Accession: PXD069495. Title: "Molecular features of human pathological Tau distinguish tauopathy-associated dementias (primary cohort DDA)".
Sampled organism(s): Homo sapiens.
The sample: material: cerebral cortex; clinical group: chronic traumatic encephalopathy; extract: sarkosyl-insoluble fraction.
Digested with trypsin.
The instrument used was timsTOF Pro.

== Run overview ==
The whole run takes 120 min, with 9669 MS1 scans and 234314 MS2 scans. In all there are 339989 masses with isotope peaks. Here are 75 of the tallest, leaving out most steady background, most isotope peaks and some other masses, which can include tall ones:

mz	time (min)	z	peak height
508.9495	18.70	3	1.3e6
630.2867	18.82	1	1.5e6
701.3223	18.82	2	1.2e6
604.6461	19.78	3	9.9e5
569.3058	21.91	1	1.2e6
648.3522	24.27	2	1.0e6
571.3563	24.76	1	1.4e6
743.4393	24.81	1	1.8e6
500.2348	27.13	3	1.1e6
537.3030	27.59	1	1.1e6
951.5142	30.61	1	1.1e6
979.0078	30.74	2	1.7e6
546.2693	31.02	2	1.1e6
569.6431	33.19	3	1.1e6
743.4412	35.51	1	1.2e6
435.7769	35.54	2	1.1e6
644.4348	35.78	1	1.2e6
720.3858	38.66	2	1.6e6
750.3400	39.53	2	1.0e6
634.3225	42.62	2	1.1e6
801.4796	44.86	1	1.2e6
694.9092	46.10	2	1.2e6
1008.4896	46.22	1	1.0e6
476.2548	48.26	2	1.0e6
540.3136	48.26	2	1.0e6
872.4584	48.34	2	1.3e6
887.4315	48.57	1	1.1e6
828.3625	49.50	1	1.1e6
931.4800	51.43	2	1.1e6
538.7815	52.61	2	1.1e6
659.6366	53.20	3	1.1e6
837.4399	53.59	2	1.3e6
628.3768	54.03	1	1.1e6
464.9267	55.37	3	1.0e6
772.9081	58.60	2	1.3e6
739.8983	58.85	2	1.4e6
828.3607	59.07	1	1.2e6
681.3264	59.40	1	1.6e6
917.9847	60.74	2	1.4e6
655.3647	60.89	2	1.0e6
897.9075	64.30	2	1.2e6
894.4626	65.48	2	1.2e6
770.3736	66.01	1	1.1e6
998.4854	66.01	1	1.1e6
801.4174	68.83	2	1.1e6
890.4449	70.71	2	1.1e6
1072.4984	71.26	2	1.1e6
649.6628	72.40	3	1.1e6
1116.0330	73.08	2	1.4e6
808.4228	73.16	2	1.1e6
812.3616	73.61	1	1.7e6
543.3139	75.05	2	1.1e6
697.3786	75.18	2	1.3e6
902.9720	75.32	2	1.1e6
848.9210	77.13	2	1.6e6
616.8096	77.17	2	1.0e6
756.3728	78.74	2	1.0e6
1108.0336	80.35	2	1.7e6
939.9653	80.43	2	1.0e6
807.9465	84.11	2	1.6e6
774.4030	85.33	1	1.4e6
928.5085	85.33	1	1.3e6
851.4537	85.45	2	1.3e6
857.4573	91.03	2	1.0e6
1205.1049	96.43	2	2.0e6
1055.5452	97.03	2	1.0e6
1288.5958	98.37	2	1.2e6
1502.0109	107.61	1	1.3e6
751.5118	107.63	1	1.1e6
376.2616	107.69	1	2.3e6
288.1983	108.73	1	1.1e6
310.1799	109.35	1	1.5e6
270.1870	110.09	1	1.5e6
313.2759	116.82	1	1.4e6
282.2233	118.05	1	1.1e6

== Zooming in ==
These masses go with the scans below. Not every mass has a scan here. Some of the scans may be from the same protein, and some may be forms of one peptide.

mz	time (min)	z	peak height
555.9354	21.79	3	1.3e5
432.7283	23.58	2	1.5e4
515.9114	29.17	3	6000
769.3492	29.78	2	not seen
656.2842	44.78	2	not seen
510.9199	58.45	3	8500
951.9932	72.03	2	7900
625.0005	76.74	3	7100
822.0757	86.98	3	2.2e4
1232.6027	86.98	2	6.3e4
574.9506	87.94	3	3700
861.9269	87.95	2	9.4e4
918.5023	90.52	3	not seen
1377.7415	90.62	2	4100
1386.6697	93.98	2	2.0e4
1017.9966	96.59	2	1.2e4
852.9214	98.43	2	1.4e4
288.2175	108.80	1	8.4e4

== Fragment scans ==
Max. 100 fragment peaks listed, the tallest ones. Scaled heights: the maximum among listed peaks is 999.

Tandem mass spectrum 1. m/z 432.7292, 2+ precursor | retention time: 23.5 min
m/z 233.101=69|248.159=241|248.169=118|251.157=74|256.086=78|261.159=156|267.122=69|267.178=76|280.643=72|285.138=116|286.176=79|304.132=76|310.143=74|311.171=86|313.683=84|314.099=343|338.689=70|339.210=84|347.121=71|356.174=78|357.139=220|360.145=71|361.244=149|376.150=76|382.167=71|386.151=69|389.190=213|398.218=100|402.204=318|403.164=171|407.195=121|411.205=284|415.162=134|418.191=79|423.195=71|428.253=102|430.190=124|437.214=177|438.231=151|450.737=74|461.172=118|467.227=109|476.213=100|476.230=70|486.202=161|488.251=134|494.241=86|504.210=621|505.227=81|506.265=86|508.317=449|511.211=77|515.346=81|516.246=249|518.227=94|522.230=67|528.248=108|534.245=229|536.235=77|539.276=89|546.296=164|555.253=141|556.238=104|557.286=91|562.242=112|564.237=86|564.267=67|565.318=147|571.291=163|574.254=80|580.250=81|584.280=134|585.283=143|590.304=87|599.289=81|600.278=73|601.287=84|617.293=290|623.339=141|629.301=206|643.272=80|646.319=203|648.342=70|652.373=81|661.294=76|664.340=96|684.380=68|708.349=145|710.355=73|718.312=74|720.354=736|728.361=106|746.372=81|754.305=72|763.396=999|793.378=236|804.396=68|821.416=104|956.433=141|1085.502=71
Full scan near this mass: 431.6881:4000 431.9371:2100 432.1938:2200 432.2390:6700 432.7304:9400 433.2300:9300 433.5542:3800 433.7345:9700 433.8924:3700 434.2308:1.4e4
Peptide: TAS(-h2o)DFITK, likely
Source protein: Gelsolin (GSN, P06396), if the peptide is right
Assigned peaks: 248.159 (y2) | 361.244 (y3) | 508.317 (y4) | 623.339 (y5) | 763.396 (y7) | 357.139 (b4) | 504.210 (b5) | 617.293 (b6) | 746.372 (y7-NH3) | 486.202 (b5-H2O) | 599.289 (b6-H2O) | 476.213 (a5)

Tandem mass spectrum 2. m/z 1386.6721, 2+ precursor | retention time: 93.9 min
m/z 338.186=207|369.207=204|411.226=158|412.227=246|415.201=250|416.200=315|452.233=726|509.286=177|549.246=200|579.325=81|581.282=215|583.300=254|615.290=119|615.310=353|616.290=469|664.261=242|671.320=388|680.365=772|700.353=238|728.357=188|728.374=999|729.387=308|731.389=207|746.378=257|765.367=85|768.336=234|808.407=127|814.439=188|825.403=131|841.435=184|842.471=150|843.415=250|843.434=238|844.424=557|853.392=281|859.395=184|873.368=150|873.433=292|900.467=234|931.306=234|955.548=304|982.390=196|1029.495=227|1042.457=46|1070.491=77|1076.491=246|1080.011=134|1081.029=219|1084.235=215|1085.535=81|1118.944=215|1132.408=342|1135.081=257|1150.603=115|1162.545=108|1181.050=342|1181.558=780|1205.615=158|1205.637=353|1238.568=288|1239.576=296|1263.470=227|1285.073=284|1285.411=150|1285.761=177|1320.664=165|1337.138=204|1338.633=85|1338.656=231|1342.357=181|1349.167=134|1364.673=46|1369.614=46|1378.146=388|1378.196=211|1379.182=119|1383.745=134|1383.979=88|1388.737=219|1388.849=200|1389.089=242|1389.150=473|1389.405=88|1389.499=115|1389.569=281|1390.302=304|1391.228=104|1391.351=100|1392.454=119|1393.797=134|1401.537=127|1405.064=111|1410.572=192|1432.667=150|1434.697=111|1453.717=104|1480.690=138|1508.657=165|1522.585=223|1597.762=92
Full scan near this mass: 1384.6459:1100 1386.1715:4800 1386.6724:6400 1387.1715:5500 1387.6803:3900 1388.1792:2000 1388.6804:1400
Peptide: no peptide assigned

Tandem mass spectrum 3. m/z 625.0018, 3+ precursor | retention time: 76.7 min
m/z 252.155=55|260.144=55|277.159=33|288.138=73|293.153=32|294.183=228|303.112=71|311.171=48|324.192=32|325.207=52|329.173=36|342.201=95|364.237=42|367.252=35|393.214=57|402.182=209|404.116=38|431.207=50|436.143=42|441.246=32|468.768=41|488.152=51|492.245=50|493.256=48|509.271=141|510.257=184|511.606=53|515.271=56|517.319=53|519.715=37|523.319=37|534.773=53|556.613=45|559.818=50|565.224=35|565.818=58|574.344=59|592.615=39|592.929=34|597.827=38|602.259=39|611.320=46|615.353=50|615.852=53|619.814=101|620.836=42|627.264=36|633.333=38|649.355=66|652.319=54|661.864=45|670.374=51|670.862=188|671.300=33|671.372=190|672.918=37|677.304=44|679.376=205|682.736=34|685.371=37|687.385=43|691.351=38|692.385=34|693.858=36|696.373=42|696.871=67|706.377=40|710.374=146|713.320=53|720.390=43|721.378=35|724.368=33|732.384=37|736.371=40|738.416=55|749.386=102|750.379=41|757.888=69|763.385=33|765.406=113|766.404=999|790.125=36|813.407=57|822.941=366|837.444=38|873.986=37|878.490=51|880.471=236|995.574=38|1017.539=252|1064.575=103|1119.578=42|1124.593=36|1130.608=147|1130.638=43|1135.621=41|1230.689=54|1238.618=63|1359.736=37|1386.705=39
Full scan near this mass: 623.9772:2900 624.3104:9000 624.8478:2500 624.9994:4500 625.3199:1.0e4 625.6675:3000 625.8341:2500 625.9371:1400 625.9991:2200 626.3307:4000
Peptide: EVIC(pam)QVLHLGTVTDFK, confident
Source protein: OX-2 membrane glycoprotein (CD200, P41217)
Assigned peaks: 294.183 (y2) | 510.257 (y4) | 710.374 (y6) | 880.471 (y8) | 1017.539 (y9) | 509.271 (y9^2) | 1130.608 (y10) | 565.818 (y10^2) | 615.353 (y11^2) | 679.376 (y12^2) | 766.404 (y13^2) | 822.941 (y14^2) | 342.201 (b3) | 277.159 (y2-NH3) | 492.245 (y4-H2O) | 749.386 (y7-H2O) | 750.379 (y7-NH3) | 670.374 (y12-H2O^2) | 670.862 (y12-NH3^2) | 757.888 (y13-NH3^2) | 324.192 (b3-H2O) | 260.144 (int(IC(pam)-CO)) | 288.138 (int(IC(pam))) | 303.112 (int(C(pam)Q)) | 364.237 (int(LHL)) | 402.182 (int(C(pam)QV)) | 615.852 (y11^2 M+1)

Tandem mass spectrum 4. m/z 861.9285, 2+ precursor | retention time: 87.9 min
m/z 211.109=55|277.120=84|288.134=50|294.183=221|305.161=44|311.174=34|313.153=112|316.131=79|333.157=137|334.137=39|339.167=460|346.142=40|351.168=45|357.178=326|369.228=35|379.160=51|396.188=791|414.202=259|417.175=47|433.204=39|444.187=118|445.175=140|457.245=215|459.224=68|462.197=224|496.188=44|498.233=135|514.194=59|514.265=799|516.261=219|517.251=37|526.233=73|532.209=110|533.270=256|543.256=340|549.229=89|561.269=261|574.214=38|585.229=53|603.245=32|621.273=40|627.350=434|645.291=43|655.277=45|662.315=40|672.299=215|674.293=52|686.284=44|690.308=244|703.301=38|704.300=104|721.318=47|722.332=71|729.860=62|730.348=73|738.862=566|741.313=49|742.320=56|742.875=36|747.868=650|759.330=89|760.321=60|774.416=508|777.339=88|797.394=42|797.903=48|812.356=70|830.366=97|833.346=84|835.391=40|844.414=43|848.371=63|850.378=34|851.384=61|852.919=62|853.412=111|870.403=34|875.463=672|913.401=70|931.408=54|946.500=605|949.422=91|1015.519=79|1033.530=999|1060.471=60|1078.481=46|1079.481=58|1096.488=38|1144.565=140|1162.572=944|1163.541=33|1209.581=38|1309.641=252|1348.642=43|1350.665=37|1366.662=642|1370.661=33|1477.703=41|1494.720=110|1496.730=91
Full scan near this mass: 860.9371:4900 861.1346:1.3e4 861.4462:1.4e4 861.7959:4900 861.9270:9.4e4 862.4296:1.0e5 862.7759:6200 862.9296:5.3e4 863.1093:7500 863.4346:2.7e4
Peptide: EVQGFESATFLGYFK, confident
Source protein: Gelsolin (GSN, P06396)
Assigned peaks: 294.183 (y2) | 457.245 (y3) | 514.265 (y4) | 627.350 (y5) | 774.416 (y6) | 875.463 (y7) | 946.500 (y8) | 1033.530 (y9) | 1162.572 (y10) | 1309.641 (y11) | 1366.662 (y12) | 1494.720 (y13) | 747.868 (y13^2) | 797.394 (y14^2) | 357.178 (b3) | 414.202 (b4) | 561.269 (b5) | 690.308 (b6) | 777.339 (b7) | 848.371 (b8) | 949.422 (b9) | 1096.488 (b10) | 1209.581 (b11) | 1015.519 (y9-H2O) | 1144.565 (y10-H2O) | 1348.642 (y12-H2O) | 1477.703 (y13-NH3) | 738.862 (y13-H2O^2) | 211.109 (b2-H2O) | 339.167 (b3-H2O) | 396.188 (b4-H2O) | 543.256 (b5-H2O) | 672.299 (b6-H2O) | 759.330 (b7-H2O) | 760.321 (b7-NH3) | 830.366 (b8-H2O) | 931.408 (b9-H2O) | 1078.481 (b10-H2O) | 533.270 (a5) | 662.315 (a6) | 852.919 (precursor-H2O^2) | 853.412 (precursor-NH3^2) | 333.157 (int(QGF)) | 334.137 (int(GFE)) | 462.197 (int(QGFE)) | 1079.481 (b10-H2O M+1)

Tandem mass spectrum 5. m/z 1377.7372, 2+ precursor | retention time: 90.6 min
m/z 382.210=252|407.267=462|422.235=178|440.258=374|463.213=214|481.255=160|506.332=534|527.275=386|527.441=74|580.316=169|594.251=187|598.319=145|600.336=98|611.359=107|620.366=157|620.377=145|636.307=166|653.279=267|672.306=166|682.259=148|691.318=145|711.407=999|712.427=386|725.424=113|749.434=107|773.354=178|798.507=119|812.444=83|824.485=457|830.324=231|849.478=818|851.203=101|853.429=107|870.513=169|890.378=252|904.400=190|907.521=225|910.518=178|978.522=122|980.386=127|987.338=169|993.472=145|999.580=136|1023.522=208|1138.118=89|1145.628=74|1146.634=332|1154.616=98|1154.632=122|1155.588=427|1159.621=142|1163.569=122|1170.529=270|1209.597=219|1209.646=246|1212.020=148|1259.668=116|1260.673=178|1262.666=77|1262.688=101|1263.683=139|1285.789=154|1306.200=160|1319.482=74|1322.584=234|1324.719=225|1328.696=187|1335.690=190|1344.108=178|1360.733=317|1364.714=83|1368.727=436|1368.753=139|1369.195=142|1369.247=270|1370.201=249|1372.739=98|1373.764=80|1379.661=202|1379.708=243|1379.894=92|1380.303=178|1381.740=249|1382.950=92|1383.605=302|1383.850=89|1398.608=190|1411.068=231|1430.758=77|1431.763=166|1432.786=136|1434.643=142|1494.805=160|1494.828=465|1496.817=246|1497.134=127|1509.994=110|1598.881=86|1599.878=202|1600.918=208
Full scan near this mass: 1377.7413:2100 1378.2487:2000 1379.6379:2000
Peptide: VPAATSAIITNDGIGINPAQTAGNVFLK at M+1, likely; alternatively VPAATSAIITNDGIGIN(deam)PAQTAGNVFLK, unlikely
Source protein: Ubiquitin-fold modifier 1 (UFM1, P61960)
Assigned peaks (top candidate): 407.267 (y3) | 506.332 (y4) | 620.377 (y5) | 849.478 (y8) | 1145.628 (y11) | 1259.668 (y12) | 1372.739 (y13) | 1599.878 (y16) | 440.258 (b5) | 527.275 (b6) | 598.319 (b7) | 711.407 (b8) | 824.485 (b9) | 1154.616 (b12) | 1324.719 (b14) | 1381.740 (b15) | 1494.805 (b16) | 422.235 (b5-H2O) | 580.316 (b7-H2O) | 907.521 (b10-H2O) | 1364.714 (b15-NH3) | 1368.727 (precursor-NH3^2) | 382.210 (int(GINP)) | 1146.634 (y11 M+1) | 1260.673 (y12 M+1)

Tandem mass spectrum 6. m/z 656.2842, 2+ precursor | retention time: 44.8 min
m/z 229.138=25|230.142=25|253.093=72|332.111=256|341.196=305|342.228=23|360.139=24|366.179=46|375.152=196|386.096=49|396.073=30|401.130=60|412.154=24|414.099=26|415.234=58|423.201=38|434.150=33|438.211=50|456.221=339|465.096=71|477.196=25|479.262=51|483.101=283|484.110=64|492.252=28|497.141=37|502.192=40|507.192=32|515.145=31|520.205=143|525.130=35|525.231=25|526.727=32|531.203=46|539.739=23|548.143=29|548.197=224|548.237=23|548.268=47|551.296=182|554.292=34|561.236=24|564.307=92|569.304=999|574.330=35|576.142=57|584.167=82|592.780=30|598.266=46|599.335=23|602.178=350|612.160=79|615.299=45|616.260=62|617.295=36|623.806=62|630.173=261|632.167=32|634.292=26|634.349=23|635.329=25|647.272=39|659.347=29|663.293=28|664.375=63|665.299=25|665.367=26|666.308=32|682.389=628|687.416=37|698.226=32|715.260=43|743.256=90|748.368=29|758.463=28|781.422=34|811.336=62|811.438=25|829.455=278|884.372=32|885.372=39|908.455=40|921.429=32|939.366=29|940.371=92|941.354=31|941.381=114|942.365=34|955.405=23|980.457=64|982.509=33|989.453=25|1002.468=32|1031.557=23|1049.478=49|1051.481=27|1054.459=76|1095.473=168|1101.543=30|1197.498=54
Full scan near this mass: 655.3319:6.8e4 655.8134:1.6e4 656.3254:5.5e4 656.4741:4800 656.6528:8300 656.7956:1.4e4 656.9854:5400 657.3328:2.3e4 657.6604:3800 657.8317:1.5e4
Peptide: SEDC(triox)FILDHGK, probable
Source protein: Gelsolin (GSN, P06396)
Assigned peaks: 341.196 (y3) | 456.221 (y4) | 569.304 (y5) | 682.389 (y6) | 829.455 (y7) | 415.234 (y7^2) | 980.457 (y8) | 1095.473 (y9) | 548.237 (y9^2) | 332.111 (b3) | 483.101 (b4) | 630.173 (b5) | 743.256 (b6) | 438.211 (y4-H2O) | 551.296 (y5-H2O) | 664.375 (y6-H2O) | 665.367 (y6-NH3) | 811.438 (y7-H2O) | 539.739 (y9-NH3^2) | 465.096 (b4-H2O) | 612.160 (b5-H2O) | 602.178 (a5) | 715.260 (a6) | 647.272 (precursor-H2O^2) | 253.093 (int(DH)) | 366.179 (int(LDH)) | 396.073 (int(EDC(triox))) | 412.154 (int(C(triox)FI)) | 414.099 (int(DC(triox)F)) | 423.201 (int(LDHG)) | 479.262 (int(ILDH))

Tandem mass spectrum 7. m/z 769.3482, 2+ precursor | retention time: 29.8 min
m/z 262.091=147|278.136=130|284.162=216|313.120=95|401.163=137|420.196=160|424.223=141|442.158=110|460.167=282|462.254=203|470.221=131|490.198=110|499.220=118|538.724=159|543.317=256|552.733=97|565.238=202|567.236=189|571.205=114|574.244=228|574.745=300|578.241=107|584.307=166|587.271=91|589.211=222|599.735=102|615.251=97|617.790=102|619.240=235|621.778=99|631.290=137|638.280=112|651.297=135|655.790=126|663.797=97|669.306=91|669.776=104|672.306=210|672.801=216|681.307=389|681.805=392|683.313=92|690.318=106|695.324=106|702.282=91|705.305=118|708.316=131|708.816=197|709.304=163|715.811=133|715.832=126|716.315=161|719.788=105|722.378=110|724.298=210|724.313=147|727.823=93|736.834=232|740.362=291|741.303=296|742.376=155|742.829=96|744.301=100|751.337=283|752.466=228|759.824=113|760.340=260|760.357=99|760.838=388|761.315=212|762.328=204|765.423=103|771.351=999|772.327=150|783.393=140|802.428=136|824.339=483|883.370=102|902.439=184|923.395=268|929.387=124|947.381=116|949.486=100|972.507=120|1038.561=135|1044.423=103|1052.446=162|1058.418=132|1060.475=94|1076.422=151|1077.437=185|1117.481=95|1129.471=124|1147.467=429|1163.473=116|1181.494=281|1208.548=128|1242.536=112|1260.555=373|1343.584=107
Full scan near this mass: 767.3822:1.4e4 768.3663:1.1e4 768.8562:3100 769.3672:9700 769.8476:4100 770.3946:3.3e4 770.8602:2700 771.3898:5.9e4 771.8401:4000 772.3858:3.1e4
Peptide: DSQEEEKTEALTSA, confident
Source protein: Gelsolin (GSN, P06396)
Assigned peaks: 278.136 (y3) | 462.254 (y5) | 949.486 (y9) | 460.167 (b4) | 589.211 (b5) | 947.381 (b8) | 1076.422 (b9) | 538.724 (b9^2) | 1147.467 (b10) | 574.244 (b10^2) | 1260.555 (b11) | 681.307 (b12^2) | 802.428 (y8-H2O) | 313.120 (b3-H2O) | 442.158 (b4-H2O) | 571.205 (b5-H2O) | 929.387 (b8-H2O) | 1058.418 (b9-H2O) | 1129.471 (b10-H2O) | 565.238 (b10-H2O^2) | 1242.536 (b11-H2O) | 621.778 (b11-H2O^2) | 1343.584 (b12-H2O) | 672.306 (b12-H2O^2) | 672.801 (b12-NH3^2) | 715.811 (b13-H2O^2) | 716.315 (b13-NH3^2) | 760.340 (precursor-H2O^2) | 760.838 (precursor-NH3^2) | 574.745 (b10^2 M+1) | 681.805 (b12^2 M+1)

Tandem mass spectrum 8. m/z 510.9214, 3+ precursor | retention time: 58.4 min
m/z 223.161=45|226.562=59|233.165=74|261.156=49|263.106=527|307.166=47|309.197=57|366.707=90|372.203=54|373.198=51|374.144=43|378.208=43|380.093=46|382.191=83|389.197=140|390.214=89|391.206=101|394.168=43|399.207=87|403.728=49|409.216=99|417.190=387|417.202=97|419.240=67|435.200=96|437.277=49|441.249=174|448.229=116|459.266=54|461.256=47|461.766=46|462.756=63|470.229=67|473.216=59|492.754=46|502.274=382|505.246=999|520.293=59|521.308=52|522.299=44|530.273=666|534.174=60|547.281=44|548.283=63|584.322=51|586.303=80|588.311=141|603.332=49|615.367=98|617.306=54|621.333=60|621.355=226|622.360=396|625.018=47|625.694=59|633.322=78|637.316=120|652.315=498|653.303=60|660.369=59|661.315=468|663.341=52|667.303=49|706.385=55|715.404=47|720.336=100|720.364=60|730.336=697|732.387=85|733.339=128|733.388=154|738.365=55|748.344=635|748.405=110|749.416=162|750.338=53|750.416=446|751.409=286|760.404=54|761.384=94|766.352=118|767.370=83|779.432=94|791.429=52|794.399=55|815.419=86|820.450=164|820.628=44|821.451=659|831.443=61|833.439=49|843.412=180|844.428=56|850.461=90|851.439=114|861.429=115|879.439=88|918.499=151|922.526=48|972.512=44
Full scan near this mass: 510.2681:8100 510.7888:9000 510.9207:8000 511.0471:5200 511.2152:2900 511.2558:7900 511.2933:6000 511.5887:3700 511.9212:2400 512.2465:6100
Peptide: EPAHLMSLFGGKPM(ox), probable; alternatively EPAHLMSLFGGKP(ox)M, unlikely
Source protein: Gelsolin (GSN, P06396)
Assigned peaks (top candidate): 263.106 (y2) | 391.206 (y3) | 448.229 (y4) | 505.246 (y5) | 652.315 (y6) | 617.306 (y11^2) | 435.200 (b4) | 548.283 (b5) | 766.352 (b7) | 879.439 (b8) | 441.249 (y5-CH4SO) | 588.311 (y6-CH4SO) | 417.190 (b4-H2O) | 530.273 (b5-H2O) | 661.315 (b6-H2O) | 748.344 (b7-H2O) | 861.429 (b8-H2O) | 738.365 (a7) | 382.191 (int(HLM)) | 390.214 (int(FGGK)) | 419.240 (int(PAHL)) | 637.316 (int(PAHLMS))

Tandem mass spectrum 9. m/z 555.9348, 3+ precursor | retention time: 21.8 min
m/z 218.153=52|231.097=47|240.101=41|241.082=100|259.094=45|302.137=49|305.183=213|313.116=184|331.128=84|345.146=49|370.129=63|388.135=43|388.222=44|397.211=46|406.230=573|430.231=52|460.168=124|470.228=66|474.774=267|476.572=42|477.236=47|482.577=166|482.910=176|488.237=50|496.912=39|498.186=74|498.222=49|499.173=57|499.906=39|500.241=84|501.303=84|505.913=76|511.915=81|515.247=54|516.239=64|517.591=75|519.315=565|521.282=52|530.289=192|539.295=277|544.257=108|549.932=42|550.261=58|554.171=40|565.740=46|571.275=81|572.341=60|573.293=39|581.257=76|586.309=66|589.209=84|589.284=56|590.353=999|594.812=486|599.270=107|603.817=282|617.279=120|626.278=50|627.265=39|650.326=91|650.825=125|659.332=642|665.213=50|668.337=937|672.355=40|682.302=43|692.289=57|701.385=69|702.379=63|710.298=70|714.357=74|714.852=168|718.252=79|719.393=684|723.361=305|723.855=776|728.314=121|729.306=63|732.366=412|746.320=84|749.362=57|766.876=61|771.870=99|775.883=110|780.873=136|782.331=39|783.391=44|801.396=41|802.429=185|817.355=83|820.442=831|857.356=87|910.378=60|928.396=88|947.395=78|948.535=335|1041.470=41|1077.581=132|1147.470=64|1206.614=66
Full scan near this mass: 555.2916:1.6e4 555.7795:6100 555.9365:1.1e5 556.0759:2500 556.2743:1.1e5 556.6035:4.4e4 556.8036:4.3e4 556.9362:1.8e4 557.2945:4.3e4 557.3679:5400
Relative to scan 7, this peptide measures about 128.10 Da heavier. The peaks in common include that scan's b4, b5, b8 and b10. Moved by the same mass: that scan's y3 to 406.230 (y4 here), y5 to 590.353 (y6 here), y9 to 1077.581 (y10 here).
Peptide: DSQEEEKTEALTSAK, confident
Source protein: Gelsolin (GSN, P06396)
Assigned peaks: 218.153 (y2) | 305.183 (y3) | 406.230 (y4) | 519.315 (y5) | 590.353 (y6) | 719.393 (y7) | 820.442 (y8) | 948.535 (y9) | 474.774 (y9^2) | 1077.581 (y10) | 539.295 (y10^2) | 1206.614 (y11) | 603.817 (y11^2) | 668.337 (y12^2) | 732.366 (y13^2) | 775.883 (y14^2) | 517.591 (y14^3) | 331.128 (b3) | 460.168 (b4) | 589.209 (b5) | 718.252 (b6) | 947.395 (b8) | 1147.470 (b10) | 388.222 (y4-H2O) | 501.303 (y5-H2O) | 572.341 (y6-H2O) | 701.385 (y7-H2O) | 802.429 (y8-H2O) | 530.289 (y10-H2O^2) | 594.812 (y11-H2O^2) | 659.332 (y12-H2O^2) | 723.361 (y13-H2O^2) | 723.855 (y13-NH3^2) | 766.876 (y14-H2O^2) | 313.116 (b3-H2O) | 549.932 (precursor-H2O^3) | 550.261 (precursor-NH3^3) | 231.097 (int(TE)) | 241.082 (int(EE-H2O)) | 259.094 (int(EE)) | 302.137 (int(TEA)) | 388.135 (int(EEE)) | 430.231 (int(KTEA)) | 488.237 (int(EEKT))

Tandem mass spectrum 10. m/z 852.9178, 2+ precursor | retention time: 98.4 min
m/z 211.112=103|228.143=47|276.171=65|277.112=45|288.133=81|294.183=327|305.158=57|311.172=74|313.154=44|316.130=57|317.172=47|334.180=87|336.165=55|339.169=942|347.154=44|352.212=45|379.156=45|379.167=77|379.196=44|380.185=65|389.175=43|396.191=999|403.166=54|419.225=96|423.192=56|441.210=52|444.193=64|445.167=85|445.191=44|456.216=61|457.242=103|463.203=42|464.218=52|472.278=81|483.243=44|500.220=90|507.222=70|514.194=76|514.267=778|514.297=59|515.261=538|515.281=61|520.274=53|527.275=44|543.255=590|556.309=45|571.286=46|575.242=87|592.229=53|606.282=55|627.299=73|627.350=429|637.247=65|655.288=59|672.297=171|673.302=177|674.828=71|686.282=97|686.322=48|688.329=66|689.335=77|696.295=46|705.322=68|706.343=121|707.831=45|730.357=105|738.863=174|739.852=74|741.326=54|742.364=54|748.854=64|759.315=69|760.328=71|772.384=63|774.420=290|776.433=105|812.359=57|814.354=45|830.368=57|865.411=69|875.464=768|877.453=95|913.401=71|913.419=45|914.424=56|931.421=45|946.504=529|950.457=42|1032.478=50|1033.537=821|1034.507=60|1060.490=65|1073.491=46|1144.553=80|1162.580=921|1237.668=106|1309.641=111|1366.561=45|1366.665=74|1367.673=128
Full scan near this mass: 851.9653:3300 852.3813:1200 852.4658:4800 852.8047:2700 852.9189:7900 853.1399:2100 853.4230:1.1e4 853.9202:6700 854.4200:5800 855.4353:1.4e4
Relative to scan 4, this peptide measures about 18.02 Da lighter. Recurring here: scan 4's y5, y6, y7, y8, y9, y10, y11 and y12. Moved by the same mass: scan 4's b4 to 396.191, b5 to 543.255, b6 to 672.297, b8 to 830.368, b9 to 931.421.
Peptide: (pyro)-EVQGFESATFLGYFK, likely
Source protein: Gelsolin (GSN, P06396), if the peptide is right
Assigned peaks: 294.183 (y2) | 457.242 (y3) | 514.267 (y4) | 627.350 (y5) | 774.420 (y6) | 875.464 (y7) | 946.504 (y8) | 1033.537 (y9) | 1162.580 (y10) | 1309.641 (y11) | 1366.665 (y12) | 211.112 (b2) | 339.169 (b3) | 396.191 (b4) | 543.255 (b5) | 672.297 (b6) | 830.368 (b8) | 931.421 (b9) | 276.171 (y2-H2O) | 1144.553 (y10-H2O) | 674.828 (y12-H2O^2) | 738.863 (y13-H2O^2) | 379.156 (b4-NH3) | 741.326 (b7-H2O) | 812.359 (b8-H2O) | 913.401 (b9-H2O) | 1060.490 (b10-H2O) | 311.172 (a3) | 515.261 (a5)

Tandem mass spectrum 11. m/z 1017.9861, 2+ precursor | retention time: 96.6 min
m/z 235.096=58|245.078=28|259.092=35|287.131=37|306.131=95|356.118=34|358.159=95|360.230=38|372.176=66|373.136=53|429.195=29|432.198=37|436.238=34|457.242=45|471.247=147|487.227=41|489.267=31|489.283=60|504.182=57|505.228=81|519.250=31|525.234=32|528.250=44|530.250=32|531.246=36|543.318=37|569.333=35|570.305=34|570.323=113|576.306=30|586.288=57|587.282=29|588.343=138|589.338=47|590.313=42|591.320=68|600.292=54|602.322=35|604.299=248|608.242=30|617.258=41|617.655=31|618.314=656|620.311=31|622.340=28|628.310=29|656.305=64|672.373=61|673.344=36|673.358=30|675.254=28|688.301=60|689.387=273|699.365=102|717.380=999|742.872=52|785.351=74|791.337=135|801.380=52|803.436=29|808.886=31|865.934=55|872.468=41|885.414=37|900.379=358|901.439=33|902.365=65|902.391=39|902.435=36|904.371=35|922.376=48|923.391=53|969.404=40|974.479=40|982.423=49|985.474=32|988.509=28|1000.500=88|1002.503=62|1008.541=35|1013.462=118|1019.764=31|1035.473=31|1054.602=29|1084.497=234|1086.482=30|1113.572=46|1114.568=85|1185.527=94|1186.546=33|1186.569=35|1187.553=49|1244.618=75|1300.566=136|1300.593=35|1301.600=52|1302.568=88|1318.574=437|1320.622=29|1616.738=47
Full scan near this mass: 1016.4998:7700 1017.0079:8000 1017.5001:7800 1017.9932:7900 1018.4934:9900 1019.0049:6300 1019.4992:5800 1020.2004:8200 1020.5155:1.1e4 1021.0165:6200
Peptide: FVIEEVPGELMQEDLATD, confident
Source protein: Gelsolin (GSN, P06396)
Assigned peaks: 235.096 (y2) | 306.131 (y3) | 791.337 (y7) | 922.376 (y8) | 1035.473 (y9) | 1318.574 (y12) | 360.230 (b3) | 489.267 (b4) | 618.314 (b5) | 717.380 (b6) | 1000.500 (b9) | 1113.572 (b10) | 1244.618 (b11) | 1616.738 (b14) | 904.371 (y8-H2O) | 1300.566 (y12-H2O) | 600.292 (b5-H2O) | 699.365 (b6-H2O) | 590.313 (a5) | 689.387 (a6) | 358.159 (int(EEV)) | 372.176 (int(IEE)) | 373.136 (int(QED)) | 429.195 (int(EDLA)) | 471.247 (int(VIEE)) | 528.250 (int(PGELM)) | 656.305 (int(PGELMQ))

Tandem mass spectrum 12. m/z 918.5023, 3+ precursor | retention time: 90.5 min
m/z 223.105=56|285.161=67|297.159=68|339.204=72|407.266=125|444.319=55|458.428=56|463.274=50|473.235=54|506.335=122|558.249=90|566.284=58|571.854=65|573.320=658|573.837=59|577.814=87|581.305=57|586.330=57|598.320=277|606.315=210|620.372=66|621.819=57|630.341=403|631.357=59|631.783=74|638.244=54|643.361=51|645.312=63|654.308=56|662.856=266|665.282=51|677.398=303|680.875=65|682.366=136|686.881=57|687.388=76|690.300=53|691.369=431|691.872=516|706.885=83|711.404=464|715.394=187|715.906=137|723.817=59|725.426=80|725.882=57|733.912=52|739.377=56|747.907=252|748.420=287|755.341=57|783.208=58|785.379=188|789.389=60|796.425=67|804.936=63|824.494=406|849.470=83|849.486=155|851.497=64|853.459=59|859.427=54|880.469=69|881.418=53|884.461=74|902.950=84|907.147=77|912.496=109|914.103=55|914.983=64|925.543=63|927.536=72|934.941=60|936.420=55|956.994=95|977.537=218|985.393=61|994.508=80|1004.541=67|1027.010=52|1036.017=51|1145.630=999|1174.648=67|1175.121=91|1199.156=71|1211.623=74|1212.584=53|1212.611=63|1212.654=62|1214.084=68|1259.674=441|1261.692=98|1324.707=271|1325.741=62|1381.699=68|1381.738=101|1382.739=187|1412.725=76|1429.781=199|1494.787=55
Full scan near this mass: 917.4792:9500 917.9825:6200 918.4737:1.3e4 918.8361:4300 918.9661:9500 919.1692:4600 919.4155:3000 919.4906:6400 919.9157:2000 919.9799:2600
Peptide: VPAATSAIITNDGIGINPAQTAGNVFLK, confident
Source protein: Ubiquitin-fold modifier 1 (UFM1, P61960)
Assigned peaks: 407.266 (y3) | 506.335 (y4) | 620.372 (y5) | 677.398 (y6) | 849.486 (y8) | 977.537 (y9) | 1145.630 (y11) | 573.320 (y11^2) | 1259.674 (y12) | 630.341 (y12^2) | 686.881 (y13^2) | 1429.781 (y14) | 715.394 (y14^2) | 914.983 (y18^2) | 339.204 (b4) | 598.320 (b7) | 711.404 (b8) | 824.494 (b9) | 925.543 (b10) | 1211.623 (b13) | 1324.707 (b14) | 1381.738 (b15) | 621.819 (y12-NH3^2) | 706.885 (y14-NH3^2) | 956.994 (y19-NH3^2) | 1199.156 (y24-H2O^2) | 912.496 (precursor-H2O^3) | 687.388 (y13^2 M+1)

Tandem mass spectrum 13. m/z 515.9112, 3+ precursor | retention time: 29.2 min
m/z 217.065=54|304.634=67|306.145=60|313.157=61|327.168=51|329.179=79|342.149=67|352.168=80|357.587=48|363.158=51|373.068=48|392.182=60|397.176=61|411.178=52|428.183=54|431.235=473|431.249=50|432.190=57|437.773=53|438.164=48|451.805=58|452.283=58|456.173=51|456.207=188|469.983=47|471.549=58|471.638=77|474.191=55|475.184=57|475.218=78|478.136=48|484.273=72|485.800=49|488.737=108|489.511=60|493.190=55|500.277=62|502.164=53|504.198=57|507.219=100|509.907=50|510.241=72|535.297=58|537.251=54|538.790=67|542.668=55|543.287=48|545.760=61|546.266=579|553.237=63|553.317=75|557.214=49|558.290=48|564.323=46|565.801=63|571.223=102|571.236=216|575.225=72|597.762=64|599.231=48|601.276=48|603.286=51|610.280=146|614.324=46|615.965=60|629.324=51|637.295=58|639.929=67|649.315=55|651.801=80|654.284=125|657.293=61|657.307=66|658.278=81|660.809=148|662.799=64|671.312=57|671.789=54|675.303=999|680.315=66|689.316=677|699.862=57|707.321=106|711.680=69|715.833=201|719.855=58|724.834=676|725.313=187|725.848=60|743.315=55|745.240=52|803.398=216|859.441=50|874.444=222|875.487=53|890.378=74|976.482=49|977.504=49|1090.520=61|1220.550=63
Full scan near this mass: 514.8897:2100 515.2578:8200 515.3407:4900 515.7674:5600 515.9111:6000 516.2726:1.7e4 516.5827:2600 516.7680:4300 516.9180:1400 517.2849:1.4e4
Peptide: PAGTEDTAKEDAANR, confident
Source protein: Gelsolin (GSN, P06396)
Assigned peaks: 431.235 (y4) | 546.266 (y5) | 675.303 (y6) | 803.398 (y7) | 874.444 (y8) | 1090.520 (y10) | 545.760 (y10^2) | 610.280 (y11^2) | 660.809 (y12^2) | 689.316 (y13^2) | 724.834 (y14^2) | 327.168 (b4) | 456.207 (b5) | 571.236 (b6) | 743.315 (b8) | 657.293 (y6-H2O) | 658.278 (y6-NH3) | 537.251 (y10-NH3^2) | 601.276 (y11-H2O^2) | 651.801 (y12-H2O^2) | 680.315 (y13-H2O^2) | 715.833 (y14-H2O^2) | 654.284 (b7-H2O) | 725.313 (b8-H2O) | 509.907 (precursor-H2O^3) | 510.241 (precursor-NH3^3)

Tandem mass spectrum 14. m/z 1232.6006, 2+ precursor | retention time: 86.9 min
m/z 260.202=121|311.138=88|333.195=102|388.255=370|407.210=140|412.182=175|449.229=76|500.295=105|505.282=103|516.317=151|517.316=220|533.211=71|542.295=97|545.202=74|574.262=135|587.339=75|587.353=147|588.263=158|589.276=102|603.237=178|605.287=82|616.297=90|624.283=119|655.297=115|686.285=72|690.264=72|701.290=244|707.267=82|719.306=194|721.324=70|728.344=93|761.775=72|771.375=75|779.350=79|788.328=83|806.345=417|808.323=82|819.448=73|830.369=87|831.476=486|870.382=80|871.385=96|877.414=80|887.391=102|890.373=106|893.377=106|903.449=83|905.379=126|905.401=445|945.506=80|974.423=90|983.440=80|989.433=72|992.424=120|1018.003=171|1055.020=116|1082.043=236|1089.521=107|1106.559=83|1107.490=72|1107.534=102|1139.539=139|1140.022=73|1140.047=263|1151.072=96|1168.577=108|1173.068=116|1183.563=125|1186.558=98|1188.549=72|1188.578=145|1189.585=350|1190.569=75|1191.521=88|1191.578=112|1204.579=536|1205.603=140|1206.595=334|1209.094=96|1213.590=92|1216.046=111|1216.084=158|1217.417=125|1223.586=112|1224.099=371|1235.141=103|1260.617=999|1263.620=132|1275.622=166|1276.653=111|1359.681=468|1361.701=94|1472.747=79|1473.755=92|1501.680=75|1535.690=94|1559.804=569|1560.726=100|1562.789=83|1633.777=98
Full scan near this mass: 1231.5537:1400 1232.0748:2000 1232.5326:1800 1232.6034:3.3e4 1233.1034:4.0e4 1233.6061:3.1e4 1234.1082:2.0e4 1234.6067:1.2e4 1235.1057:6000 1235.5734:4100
Peptide: VSN(deam)GAGTMSVSLVADENPFAQGALK, probable
Source protein: Gelsolin (GSN, P06396)
Assigned peaks: 388.255 (y4) | 516.317 (y5) | 587.353 (y6) | 831.476 (y8) | 945.506 (y9) | 1189.585 (y11) | 1260.617 (y12) | 1359.681 (y13) | 1472.747 (y14) | 1559.804 (y15) | 1018.003 (y20^2) | 1082.043 (y22^2) | 1139.539 (y23^2) | 588.263 (b7) | 719.306 (b8) | 806.345 (b9) | 905.401 (b10) | 992.424 (b11) | 1204.579 (b13) | 1275.622 (b14) | 412.182 (b5-H2O) | 701.290 (b8-H2O) | 788.328 (b9-H2O) | 887.391 (b10-H2O) | 974.423 (b11-H2O) | 1186.558 (b13-H2O) | 1501.680 (b16-H2O) | 1223.586 (precursor-H2O^2) | 1224.099 (precursor-NH3^2) | 1140.047 (y23^2 M+1) | 1473.755 (y14 M+1)

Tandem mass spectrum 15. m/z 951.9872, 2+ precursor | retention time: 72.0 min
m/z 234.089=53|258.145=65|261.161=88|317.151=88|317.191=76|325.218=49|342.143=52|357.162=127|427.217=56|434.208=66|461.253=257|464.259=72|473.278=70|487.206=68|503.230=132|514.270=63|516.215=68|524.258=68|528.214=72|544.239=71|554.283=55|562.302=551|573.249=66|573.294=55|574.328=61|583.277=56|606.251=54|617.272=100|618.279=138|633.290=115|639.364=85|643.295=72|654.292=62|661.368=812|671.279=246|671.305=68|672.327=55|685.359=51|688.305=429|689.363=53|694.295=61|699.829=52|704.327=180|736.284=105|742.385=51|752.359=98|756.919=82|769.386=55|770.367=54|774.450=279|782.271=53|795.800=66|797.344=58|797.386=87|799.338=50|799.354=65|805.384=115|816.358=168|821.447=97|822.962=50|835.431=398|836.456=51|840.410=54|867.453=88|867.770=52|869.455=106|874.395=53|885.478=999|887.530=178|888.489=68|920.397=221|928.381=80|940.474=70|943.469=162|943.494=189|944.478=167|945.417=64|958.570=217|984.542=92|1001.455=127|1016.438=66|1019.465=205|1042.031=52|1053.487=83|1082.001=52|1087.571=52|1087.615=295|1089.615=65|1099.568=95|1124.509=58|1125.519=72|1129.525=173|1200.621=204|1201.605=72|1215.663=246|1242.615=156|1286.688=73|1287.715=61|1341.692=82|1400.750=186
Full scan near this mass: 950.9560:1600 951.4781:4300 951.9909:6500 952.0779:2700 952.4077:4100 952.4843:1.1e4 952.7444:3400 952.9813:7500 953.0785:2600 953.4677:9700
Peptide: C(pam)SLQNAQEALIVTWQK, confident
Source protein: OX-2 membrane glycoprotein (CD200, P41217)
Assigned peaks: 461.253 (y3) | 562.302 (y4) | 661.368 (y5) | 774.450 (y6) | 887.530 (y7) | 958.570 (y8) | 1087.615 (y9) | 1215.663 (y10) | 1286.688 (y11) | 1400.750 (y12) | 821.447 (y14^2) | 503.230 (b4) | 617.272 (b5) | 688.305 (b6) | 816.358 (b7) | 945.417 (b8) | 1016.438 (b9) | 1129.525 (b10) | 1242.615 (b11) | 1341.692 (b12) | 258.145 (y2-NH3) | 357.162 (b3-H2O) | 671.279 (b6-NH3) | 799.338 (b7-NH3) | 928.381 (b8-NH3) | 234.089 (a2) | 943.469 (precursor-NH3^2)
Apparently also in the isolation window: GLLSDSMTDVPVDTGVAAR (2+, m/z 952.48): 317.191 (y3) | 574.328 (y6) | 704.327 (b7) | 885.478 (y9) | 920.397 (b9) | 984.542 (y10) | 1019.465 (b10) | 1099.568 (y11) | 1200.621 (y12)

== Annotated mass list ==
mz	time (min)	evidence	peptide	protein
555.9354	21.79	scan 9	DSQEEEKTEALTSAK	GSN
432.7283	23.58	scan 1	TAS(-h2o)DFITK (uncertain)	GSN, if the peptide is right
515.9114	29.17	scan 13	PAGTEDTAKEDAANR	GSN
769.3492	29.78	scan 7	DSQEEEKTEALTSA	GSN
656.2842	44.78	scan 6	SEDC(triox)FILDHGK	GSN
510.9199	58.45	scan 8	EPAHLMSLFGGKPM(ox) (site uncertain)	GSN
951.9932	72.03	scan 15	C(pam)SLQNAQEALIVTWQK	CD200
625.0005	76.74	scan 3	EVIC(pam)QVLHLGTVTDFK	CD200
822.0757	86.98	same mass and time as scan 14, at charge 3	VSN(deam)GAGTMSVSLVADENPFAQGALK	GSN
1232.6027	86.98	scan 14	VSN(deam)GAGTMSVSLVADENPFAQGALK	GSN
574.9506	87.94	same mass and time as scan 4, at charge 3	EVQGFESATFLGYFK	GSN
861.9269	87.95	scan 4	EVQGFESATFLGYFK	GSN
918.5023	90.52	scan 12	VPAATSAIITNDGIGINPAQTAGNVFLK	UFM1
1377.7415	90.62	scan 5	VPAATSAIITNDGIGINPAQTAGNVFLK at M+1 (modification uncertain)	UFM1
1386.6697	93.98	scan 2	unlabelled	-
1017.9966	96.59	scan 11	FVIEEVPGELMQEDLATD	GSN
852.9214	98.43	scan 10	(pyro)-EVQGFESATFLGYFK (uncertain)	GSN, if the peptide is right
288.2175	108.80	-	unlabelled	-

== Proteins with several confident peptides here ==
- Scans 3 and 15: 2 peptides of OX-2 membrane glycoprotein (CD200, P41217). These scans cover residues 51-66 and 211-226 of its 278 residues.
- Scans 4, 6, 7, 8, 9, 11, 13 and 14: 8 peptides of Gelsolin (GSN, P06396). These scans cover residues 148-162, 281-295, 303-338, 531-544, 679-696 and 714-728 of its 782 residues. Scans 1 and 10 may belong here too.